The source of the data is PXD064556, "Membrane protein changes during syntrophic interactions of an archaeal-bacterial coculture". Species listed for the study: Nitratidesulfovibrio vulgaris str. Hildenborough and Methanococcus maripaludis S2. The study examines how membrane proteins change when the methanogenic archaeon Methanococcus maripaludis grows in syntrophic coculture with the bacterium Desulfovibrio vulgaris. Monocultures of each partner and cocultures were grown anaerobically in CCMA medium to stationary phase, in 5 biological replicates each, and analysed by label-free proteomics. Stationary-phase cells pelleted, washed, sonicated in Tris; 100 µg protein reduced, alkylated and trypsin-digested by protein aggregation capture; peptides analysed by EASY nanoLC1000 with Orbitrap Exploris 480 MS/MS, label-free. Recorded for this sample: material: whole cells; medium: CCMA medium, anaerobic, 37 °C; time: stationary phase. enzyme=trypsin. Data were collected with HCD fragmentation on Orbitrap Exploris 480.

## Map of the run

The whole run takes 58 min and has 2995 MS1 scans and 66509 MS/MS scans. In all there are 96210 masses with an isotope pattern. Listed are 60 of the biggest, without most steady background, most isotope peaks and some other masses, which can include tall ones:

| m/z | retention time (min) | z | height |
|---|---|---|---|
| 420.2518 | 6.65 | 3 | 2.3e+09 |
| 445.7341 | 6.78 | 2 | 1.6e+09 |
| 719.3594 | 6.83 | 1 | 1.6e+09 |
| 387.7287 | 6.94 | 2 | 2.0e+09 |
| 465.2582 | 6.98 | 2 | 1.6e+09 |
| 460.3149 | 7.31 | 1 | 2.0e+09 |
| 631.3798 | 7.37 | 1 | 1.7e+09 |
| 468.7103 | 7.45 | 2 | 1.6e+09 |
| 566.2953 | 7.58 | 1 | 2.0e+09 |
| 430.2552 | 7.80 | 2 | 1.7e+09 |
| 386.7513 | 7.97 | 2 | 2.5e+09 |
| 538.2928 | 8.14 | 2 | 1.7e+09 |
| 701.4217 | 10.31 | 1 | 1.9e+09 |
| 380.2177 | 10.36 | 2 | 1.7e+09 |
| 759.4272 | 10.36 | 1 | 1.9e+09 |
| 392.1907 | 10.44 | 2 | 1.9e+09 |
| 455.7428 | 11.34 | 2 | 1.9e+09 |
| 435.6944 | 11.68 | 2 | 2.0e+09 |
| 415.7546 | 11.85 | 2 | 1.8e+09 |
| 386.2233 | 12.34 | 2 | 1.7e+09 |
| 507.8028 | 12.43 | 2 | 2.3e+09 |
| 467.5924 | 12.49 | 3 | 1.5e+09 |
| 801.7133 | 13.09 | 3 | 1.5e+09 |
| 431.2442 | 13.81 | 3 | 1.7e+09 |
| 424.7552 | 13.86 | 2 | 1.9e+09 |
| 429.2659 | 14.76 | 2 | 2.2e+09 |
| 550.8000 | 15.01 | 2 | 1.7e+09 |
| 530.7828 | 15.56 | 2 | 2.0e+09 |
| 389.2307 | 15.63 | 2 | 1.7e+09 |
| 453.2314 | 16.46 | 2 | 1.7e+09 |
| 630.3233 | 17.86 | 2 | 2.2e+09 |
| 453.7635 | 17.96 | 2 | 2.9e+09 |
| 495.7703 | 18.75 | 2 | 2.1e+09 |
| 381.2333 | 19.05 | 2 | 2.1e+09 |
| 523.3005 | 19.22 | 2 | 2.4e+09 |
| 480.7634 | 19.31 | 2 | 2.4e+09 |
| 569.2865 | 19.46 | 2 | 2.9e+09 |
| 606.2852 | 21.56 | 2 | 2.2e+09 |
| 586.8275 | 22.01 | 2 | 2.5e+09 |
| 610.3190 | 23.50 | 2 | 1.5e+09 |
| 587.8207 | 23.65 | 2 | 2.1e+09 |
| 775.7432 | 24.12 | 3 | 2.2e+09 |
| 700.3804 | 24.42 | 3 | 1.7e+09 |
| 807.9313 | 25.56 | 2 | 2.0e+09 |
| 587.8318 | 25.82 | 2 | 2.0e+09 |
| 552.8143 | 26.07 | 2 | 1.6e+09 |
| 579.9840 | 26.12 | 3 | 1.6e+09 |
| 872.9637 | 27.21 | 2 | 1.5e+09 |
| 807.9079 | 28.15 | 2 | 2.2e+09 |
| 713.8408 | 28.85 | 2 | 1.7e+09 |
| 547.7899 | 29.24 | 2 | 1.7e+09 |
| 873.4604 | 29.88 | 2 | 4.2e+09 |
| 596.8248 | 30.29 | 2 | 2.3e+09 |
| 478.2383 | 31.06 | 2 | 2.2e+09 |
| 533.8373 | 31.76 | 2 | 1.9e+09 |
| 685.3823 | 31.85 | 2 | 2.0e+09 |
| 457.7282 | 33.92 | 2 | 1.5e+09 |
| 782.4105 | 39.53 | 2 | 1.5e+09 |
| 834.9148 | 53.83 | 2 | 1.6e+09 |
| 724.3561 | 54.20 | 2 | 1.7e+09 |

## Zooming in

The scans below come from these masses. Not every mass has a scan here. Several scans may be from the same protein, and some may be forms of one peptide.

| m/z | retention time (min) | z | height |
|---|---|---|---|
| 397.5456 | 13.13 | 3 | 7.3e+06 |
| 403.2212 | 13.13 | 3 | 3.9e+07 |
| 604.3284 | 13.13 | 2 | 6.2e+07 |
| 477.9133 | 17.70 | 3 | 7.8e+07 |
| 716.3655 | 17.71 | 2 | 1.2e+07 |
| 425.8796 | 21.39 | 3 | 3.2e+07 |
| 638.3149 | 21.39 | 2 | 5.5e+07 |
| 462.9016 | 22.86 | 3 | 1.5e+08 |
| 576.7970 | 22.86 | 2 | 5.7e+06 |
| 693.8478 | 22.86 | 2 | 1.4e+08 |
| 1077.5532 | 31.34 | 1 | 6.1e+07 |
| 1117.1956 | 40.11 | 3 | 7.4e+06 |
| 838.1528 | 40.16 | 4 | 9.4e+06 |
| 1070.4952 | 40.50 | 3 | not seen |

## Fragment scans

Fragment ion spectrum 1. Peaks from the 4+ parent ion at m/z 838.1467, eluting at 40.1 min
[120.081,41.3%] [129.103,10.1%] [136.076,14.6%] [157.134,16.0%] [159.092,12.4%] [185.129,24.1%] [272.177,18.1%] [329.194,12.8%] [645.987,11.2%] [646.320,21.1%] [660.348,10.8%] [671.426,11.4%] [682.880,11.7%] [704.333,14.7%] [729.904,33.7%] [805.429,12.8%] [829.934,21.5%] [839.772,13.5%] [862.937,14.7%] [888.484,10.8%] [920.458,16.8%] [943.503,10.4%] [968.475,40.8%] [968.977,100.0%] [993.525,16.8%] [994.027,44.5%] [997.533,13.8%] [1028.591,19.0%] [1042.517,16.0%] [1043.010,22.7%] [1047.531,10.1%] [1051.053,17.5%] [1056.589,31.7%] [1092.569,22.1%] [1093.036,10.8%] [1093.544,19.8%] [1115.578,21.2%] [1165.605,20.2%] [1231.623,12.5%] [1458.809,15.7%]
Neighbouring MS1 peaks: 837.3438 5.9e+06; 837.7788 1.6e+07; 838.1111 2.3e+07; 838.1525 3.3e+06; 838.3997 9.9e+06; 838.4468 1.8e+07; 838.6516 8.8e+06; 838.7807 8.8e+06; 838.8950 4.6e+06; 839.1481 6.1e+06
Ion assignments:
120.081  Imm-F
136.076  Imm-Y
159.092  Imm-W
272.177  a2
645.987  y16³⁺
646.320  y16³⁺+i
968.475  y16²⁺
Leading candidate: WLWTDTYEATFPDDMNPHLSQEVLERR (tentative, 60%)
Further peaks fit a co-eluting peptide: ERFNLPVSIPGYLEEVTLKPGR (3+, m/z 838.80): y3 329.194, b5 660.348, b8 943.503, b9 1056.589

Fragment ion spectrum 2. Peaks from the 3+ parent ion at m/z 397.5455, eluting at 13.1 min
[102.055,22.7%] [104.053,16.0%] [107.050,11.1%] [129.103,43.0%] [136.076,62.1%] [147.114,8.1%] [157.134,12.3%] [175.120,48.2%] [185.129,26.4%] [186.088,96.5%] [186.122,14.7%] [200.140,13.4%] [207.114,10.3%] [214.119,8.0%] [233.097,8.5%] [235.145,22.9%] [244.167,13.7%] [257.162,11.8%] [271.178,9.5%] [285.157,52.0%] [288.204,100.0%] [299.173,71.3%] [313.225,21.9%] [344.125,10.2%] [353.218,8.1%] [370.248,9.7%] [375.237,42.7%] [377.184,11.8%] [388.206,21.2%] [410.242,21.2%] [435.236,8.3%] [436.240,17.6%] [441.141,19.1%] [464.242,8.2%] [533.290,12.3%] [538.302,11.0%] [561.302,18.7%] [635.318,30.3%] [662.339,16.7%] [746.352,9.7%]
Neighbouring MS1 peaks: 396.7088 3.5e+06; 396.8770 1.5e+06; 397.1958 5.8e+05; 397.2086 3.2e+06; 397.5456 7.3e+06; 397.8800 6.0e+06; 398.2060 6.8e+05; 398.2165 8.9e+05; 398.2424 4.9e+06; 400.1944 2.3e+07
Ion assignments:
102.055  Imm-E
136.076  Imm-Y
175.120  y1
200.140  b2
271.178  y2-NH3
288.204  y2
299.173  ALN internal
313.225  b3
375.237  y3
410.242  b4-NH3
538.302  y4
635.318  y5
746.352  y6-H2O
Leading candidate: KALNEN[-17.0265]YSIR (leaning, 70%)

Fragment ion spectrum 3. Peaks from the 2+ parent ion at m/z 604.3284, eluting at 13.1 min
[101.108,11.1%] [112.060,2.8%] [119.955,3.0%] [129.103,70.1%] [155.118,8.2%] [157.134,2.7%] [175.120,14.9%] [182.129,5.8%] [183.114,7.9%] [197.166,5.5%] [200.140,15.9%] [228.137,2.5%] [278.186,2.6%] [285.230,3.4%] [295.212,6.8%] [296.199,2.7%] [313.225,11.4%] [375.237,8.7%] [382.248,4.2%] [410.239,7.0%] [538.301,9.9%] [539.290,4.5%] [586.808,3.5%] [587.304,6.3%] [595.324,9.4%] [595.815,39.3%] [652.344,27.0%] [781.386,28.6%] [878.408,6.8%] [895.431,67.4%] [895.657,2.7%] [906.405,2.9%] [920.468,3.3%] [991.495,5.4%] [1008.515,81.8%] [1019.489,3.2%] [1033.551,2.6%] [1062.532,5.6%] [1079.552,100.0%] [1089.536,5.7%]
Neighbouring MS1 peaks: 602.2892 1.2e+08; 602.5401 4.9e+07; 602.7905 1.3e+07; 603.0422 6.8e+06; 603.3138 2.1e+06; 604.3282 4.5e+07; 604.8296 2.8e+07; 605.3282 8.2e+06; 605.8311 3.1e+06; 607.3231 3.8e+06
Ion assignments:
101.108  a1
175.120  y1
182.129  b2-H2O
183.114  b2-NH3
200.140  b2
228.137  LN internal
285.230  a3
295.212  b3-H2O
296.199  b3-NH3
313.225  b3
375.237  y3
410.239  b4-NH3
538.301  y4
539.290  b5-NH3
595.324  p-H2O²⁺
595.815  p-NH3²⁺
652.344  y5
781.386  y6
878.408  y7-NH3
895.431  y7
991.495  y8-NH3
1008.515  y8
1062.532  y9-NH3
1079.552  y9
Leading candidate: KALNENYSIR (confident, 99%)

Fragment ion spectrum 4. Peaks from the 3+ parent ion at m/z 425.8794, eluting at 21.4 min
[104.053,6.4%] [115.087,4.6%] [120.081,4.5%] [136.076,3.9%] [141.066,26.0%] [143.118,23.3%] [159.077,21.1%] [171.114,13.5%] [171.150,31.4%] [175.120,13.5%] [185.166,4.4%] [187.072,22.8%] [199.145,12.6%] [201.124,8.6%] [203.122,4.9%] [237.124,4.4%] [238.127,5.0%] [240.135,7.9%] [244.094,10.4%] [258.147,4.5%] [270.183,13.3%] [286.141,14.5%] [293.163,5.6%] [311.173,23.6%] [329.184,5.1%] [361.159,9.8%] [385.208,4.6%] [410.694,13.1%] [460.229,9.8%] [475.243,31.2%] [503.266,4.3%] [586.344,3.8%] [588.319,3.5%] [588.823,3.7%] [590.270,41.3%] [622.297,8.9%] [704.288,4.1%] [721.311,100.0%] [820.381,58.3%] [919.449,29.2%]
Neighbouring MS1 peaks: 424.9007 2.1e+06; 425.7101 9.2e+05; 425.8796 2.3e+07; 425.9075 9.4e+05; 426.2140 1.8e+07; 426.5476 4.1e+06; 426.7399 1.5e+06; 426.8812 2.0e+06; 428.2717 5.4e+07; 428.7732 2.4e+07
Ion assignments:
104.053  Imm-M
136.076  Imm-Y
143.118  GI-CO internal
159.077  a2
171.114  GI internal
171.150  VV-CO internal
175.120  y1
187.072  b2
199.145  VV internal
238.127  y3²⁺
244.094  b3
270.183  GIV internal
286.141  DGI internal
361.159  y5²⁺
385.208  DGIV internal
410.694  y6²⁺
460.229  y7²⁺
475.243  y3
590.270  y4
704.288  y5-NH3
721.311  y5
820.381  y6
919.449  y7
Leading candidate: ADGIVVMDYHR (confident, 99%)

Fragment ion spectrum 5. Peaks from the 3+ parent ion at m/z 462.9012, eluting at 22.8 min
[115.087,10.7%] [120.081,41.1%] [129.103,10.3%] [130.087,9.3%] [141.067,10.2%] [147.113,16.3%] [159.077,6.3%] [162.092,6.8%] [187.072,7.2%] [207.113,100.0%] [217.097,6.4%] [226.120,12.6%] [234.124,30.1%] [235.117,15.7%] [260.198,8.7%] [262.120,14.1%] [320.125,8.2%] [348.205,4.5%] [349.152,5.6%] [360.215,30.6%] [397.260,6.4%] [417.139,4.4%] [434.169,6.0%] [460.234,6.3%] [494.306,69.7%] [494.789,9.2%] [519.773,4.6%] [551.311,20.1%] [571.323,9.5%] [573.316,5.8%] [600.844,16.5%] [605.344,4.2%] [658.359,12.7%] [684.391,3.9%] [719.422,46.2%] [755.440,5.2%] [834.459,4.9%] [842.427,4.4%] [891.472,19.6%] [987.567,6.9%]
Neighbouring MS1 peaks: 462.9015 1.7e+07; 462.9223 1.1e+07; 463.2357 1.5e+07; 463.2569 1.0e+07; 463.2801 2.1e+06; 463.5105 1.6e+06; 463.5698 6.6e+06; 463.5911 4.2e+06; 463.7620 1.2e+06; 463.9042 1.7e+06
Ion assignments:
120.081  Imm-F
129.103  y1-H2O
130.087  y1-NH3
147.113  y1
207.113  a2
217.097  b2-H2O
226.120  PQ internal
234.124  FN-CO internal
260.198  y2
262.120  FN internal
320.125  FGD internal
348.205  PHI internal
349.152  b3
360.215  y6²⁺
397.260  y3
434.169  NFGD internal
460.234  PQPH internal
494.306  y4
519.773  y9²⁺
573.316  PQPHI internal
605.344  y5-NH3
719.422  y6
891.472  y8
Leading candidate: SFNFGDPQPHIK (confident, 99%)

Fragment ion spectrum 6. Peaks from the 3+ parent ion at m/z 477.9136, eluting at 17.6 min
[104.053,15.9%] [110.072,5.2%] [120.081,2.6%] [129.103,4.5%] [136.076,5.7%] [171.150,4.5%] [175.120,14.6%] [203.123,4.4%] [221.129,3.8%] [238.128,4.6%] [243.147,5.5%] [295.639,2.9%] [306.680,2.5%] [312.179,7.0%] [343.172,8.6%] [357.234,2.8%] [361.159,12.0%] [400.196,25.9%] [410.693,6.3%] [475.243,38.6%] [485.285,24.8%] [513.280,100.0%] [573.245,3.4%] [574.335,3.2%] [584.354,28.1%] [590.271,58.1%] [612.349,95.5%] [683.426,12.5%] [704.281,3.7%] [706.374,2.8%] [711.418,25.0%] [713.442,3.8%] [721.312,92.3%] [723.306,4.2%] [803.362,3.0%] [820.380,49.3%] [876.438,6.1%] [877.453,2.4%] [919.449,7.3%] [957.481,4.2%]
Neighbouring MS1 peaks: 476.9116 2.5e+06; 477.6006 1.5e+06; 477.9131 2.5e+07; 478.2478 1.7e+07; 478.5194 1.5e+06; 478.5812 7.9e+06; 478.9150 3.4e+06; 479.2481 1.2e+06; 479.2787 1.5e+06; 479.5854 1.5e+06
Compared with scan 4, this peptide measures about 156.10 Da heavier. Recurring here: scan 4's y3, y3²⁺, y4, y5, y5²⁺, y6, y6²⁺ and y7. Moved by the same mass: scan 4's b2 to 343.172 (b3 here), b3 to 400.196 (b4 here).
Ion assignments:
104.053  Imm-M
110.072  Imm-H
136.076  Imm-Y
175.120  y1
238.128  y3²⁺
295.639  y4²⁺
306.680  b6²⁺
312.179  y2
343.172  b3
361.159  y5²⁺
400.196  b4
410.693  y6²⁺
475.243  y3
485.285  a5
513.280  b5
573.245  y4-NH3
584.354  a6
590.271  y4
612.349  b6
683.426  a7
704.281  y5-NH3
711.418  b7
721.312  y5
803.362  y6-NH3
820.380  y6
919.449  y7
957.481  b9
Leading candidate: RADGIVVMDYHR (confident, 99%)

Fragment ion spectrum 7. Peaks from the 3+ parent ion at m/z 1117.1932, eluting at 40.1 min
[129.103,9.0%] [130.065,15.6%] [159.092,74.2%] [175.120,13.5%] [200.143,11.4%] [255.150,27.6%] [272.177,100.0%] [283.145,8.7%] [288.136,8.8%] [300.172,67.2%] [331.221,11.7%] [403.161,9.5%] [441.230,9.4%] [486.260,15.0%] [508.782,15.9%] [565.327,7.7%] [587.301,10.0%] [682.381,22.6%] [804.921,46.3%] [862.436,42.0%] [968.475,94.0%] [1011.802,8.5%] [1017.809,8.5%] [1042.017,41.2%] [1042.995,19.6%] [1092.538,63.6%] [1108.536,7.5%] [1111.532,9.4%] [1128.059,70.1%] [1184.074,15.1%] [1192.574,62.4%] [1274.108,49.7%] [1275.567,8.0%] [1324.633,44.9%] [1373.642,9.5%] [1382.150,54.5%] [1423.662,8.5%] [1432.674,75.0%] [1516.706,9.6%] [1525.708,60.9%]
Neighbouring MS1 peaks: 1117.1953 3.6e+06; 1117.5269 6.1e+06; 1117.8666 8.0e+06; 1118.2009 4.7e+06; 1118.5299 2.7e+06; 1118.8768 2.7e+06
Ion assignments:
159.092  Imm-W
175.120  y1
272.177  a2
288.136  WT internal
300.172  b2
331.221  y2
403.161  WTD internal
508.782  y8²⁺
565.327  y9²⁺
587.301  b4
682.381  y11²⁺
804.921  y13²⁺
862.436  y14²⁺
968.475  y16²⁺
1042.017  y17²⁺
1092.538  y18²⁺
1111.532  p-NH3³⁺
1128.059  y19²⁺
1184.074  y20-NH3²⁺
1192.574  y20²⁺
1274.108  y21²⁺
1324.633  y22²⁺
1373.642  y23-NH3²⁺
1382.150  y23²⁺
1423.662  y24-H2O²⁺
1432.674  y24²⁺
1516.706  y25-H2O²⁺
1525.708  y25²⁺
Leading candidate: WLWTDTYEATFPDDMNPHLSQEVLERR (confident, 99%)

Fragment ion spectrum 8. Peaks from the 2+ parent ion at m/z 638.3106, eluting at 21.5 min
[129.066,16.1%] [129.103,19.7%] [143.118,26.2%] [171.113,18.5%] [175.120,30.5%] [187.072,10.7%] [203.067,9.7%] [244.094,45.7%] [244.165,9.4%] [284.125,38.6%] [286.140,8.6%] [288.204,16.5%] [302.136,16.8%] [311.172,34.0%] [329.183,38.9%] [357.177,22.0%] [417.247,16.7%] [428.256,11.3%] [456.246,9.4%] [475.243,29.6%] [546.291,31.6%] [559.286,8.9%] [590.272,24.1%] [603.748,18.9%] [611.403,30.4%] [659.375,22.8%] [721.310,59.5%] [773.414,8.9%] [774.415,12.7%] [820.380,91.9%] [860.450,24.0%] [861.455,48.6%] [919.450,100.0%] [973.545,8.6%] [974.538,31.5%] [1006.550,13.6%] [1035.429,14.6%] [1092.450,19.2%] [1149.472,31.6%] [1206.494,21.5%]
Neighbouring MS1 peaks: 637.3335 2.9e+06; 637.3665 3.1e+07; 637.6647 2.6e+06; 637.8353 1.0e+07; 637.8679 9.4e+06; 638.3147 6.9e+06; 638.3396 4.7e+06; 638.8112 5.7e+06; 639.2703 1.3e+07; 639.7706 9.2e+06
Same neutral mass as scan 4, at another charge and at about the same time. Shared peaks include scan 4's b2, b3, y1, y3, y4, y5, y6 and y7.
Ion assignments:
143.118  GI-CO internal
171.113  GI internal
175.120  y1
187.072  b2
244.094  b3
286.140  DGI internal
329.183  a4
357.177  b4
456.246  b5
475.243  y3
590.272  y4
721.310  y5
820.380  y6
919.450  y7
Leading candidate: ADGIVVMDYHR (fairly confident, 90%)

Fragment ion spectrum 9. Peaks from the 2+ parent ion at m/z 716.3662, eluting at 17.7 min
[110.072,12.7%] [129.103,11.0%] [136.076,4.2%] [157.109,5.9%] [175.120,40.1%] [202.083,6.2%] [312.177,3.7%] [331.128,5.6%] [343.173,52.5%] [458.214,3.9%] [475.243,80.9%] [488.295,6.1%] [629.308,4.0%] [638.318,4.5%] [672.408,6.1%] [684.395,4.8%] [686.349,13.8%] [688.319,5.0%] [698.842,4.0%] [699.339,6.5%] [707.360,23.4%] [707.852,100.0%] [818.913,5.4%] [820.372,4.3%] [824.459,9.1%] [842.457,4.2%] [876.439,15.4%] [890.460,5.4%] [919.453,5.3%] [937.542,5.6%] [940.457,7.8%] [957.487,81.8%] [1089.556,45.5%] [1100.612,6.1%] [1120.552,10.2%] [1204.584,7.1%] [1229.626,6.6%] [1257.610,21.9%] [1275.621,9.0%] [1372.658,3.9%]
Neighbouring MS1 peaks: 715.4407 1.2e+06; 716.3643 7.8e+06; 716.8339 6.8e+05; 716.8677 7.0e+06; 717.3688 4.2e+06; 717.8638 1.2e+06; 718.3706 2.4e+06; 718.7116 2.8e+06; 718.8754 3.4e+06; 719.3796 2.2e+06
Same neutral mass as scan 6, in a different charge state and at about the same time. The peaks in common include scan 6's b3, b9, y1, y2, y3 and y7.
Ion assignments:
110.072  Imm-H
136.076  Imm-Y
157.109  y1-H2O
175.120  y1
312.177  y2
343.173  b3
458.214  y3-NH3
475.243  y3
629.308  b11²⁺
638.318  y11²⁺
707.360  p-H2O²⁺
707.852  p-NH3²⁺
842.457  b8
919.453  y7
940.457  b9-NH3
957.487  b9
1089.556  y9
1120.552  b10
1204.584  y10
1257.610  b11
1275.621  y11
Leading candidate: RADGIVVMDYHR (confident, 99%)

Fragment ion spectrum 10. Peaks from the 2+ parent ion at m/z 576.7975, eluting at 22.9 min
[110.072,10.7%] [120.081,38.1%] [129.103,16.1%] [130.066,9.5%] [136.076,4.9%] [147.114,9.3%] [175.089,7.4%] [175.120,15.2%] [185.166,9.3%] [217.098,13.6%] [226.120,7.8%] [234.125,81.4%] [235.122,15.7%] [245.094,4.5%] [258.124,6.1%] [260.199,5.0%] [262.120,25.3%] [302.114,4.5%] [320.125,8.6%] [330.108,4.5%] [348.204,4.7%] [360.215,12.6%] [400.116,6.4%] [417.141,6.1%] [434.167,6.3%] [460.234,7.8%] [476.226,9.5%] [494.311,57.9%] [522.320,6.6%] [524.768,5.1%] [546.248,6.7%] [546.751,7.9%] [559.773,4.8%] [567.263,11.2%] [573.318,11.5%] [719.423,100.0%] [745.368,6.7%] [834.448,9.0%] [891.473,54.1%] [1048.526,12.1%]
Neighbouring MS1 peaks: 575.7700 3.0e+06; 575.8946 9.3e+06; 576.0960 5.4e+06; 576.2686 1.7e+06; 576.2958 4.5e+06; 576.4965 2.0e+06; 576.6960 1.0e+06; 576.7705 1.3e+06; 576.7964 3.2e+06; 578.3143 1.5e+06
Compared with scan 5, this peptide measures about 234.10 Da lighter. The two peak together, so the shorter may have broken off the longer in the ion source. Recurring here: scan 5's y1, y2, y4, y6, y6²⁺ and y8.
Ion assignments:
110.072  Imm-H
120.081  Imm-F
129.103  y1-H2O
147.114  y1
226.120  PQ internal
234.125  a2
235.122  PH internal
245.094  b2-NH3
260.199  y2
262.120  b2
302.114  b3-NH3
320.125  FGD internal
348.204  PHI internal
360.215  y6²⁺
417.141  b4-NH3
434.167  b4
460.234  PQPH internal
494.311  y4
573.318  PQPHI internal
719.423  y6
834.448  y7
891.473  y8
Leading candidate: NFGDPQPHIK (confident, 99%)

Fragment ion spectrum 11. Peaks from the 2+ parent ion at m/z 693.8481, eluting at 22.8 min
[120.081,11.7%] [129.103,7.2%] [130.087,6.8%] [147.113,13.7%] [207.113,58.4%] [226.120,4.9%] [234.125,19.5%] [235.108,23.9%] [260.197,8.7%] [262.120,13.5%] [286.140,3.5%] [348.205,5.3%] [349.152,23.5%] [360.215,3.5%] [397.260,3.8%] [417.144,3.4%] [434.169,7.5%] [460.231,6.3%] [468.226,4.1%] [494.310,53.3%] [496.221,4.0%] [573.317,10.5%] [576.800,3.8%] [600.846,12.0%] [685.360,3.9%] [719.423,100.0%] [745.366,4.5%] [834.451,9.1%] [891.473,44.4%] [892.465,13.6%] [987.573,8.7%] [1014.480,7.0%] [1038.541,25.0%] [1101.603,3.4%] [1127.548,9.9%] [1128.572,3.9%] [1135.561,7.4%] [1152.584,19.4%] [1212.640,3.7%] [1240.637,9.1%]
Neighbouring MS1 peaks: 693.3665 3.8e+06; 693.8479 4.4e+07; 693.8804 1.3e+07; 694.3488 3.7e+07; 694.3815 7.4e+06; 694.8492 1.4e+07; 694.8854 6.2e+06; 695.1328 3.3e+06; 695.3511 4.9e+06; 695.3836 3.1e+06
The same neutral mass as scan 5, in a different charge state and at about the same time. The peaks in common include that scan's b3, y1, y2, y3, y4, y6, y6²⁺ and y8.
Ion assignments:
120.081  Imm-F
129.103  y1-H2O
130.087  y1-NH3
147.113  y1
207.113  a2
226.120  PQ internal
234.125  FN-CO internal
235.108  b2
260.197  y2
262.120  FN internal
348.205  PHI internal
349.152  b3
360.215  y6²⁺
397.260  y3
434.169  NFGD internal
460.231  PQPH internal
468.226  a4
494.310  y4
496.221  b4
573.317  PQPHI internal
576.800  y10²⁺
719.423  y6
834.451  y7
891.473  y8
1038.541  y9
1135.561  y10-NH3
1152.584  y10
Leading candidate: SFNFGDPQPHIK (confident, 99%)

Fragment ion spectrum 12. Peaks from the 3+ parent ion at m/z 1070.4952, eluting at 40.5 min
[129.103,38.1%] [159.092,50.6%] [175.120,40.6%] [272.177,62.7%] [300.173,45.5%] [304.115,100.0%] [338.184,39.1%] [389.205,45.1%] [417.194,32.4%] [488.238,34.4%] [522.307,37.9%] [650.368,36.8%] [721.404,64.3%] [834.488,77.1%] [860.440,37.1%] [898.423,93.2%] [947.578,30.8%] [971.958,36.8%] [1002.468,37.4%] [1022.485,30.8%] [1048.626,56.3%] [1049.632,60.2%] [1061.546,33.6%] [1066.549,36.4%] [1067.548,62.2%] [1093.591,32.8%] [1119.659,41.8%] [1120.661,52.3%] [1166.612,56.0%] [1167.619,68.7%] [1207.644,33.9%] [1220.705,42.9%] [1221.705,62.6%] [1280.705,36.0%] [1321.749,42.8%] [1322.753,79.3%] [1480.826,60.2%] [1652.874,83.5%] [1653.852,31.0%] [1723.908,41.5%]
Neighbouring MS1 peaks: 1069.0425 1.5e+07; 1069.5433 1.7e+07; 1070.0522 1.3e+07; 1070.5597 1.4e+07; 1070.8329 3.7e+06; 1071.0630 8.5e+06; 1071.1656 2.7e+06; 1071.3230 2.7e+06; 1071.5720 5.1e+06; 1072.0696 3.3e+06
Relative to scan 7, this peptide measures about 140.09 Da lighter. Shared peaks include scan 7's b2 and y1. Moved by the same mass, divided by the ion's charge: that scan's y16²⁺ to 898.423 (y15²⁺ here), y17²⁺ to 971.958 (y16²⁺ here), y18²⁺ to 1022.485 (y17²⁺ here).
Ion assignments:
159.092  Imm-W
175.120  y1
272.177  a2
300.173  b2
860.440  y7
898.423  y15²⁺
971.958  y16²⁺
1022.485  y17²⁺
1207.644  y10
Leading candidate: WLWTDTYEATFPDDM[+15.9949]NPHLSQEVLER (fairly confident, 90%)
Further peaks fit a co-eluting peptide: TSDIAGDGTTTATILAQAIYR (2+, m/z 1070.06): b3 304.115, y2 338.184, b5 488.238, y4 522.307, y5 650.368, y6 721.404, y7 834.488, y8 947.578, y9 1048.626, y10 1119.659, y11 1220.705, y12 1321.749

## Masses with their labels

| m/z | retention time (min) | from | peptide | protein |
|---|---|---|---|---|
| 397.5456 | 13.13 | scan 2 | KALNEN[-17.0265]YSIR (uncertain) | Reductase, iron-sulfur binding subunit, putative (Q72CJ6), if the peptide is right |
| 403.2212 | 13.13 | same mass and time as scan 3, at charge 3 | KALNENYSIR | Reductase, iron-sulfur binding subunit, putative (Q72CJ6) |
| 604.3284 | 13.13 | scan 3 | KALNENYSIR | Reductase, iron-sulfur binding subunit, putative (Q72CJ6) |
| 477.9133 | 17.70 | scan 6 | RADGIVVMDYHR | Reductase, iron-sulfur binding subunit, putative (Q72CJ6) |
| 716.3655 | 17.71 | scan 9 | RADGIVVMDYHR | Reductase, iron-sulfur binding subunit, putative (Q72CJ6) |
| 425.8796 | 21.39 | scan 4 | ADGIVVMDYHR | Reductase, iron-sulfur binding subunit, putative (Q72CJ6) |
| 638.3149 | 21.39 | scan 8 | ADGIVVMDYHR | Reductase, iron-sulfur binding subunit, putative (Q72CJ6) |
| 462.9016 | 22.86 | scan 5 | SFNFGDPQPHIK | Reductase, iron-sulfur binding subunit, putative (Q72CJ6) |
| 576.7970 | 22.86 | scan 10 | NFGDPQPHIK | Reductase, iron-sulfur binding subunit, putative (Q72CJ6) |
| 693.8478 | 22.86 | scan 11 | SFNFGDPQPHIK | Reductase, iron-sulfur binding subunit, putative (Q72CJ6) |
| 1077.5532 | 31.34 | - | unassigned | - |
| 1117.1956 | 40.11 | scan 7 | WLWTDTYEATFPDDMNPHLSQEVLERR | Reductase, iron-sulfur binding subunit, putative (Q72CJ6) |
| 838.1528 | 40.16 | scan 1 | WLWTDTYEATFPDDMNPHLSQEVLERR (uncertain) | Reductase, iron-sulfur binding subunit, putative (Q72CJ6), if the peptide is right |
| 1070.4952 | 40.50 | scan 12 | WLWTDTYEATFPDDM[+15.9949]NPHLSQEVLER | Reductase, iron-sulfur binding subunit, putative (Q72CJ6) |

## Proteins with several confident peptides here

- Scans 3, 4, 5, 6, 7, 8, 9, 10, 11 and 12: 7 peptides of Reductase, iron-sulfur binding subunit, putative (DVU_1287, Q72CJ6, Nitratidesulfovibrio vulgaris). These scans cover residues 93-119, 144-155, 172-183 and 237-246 of its 261 residues. Scans 1 and 2 may belong here too.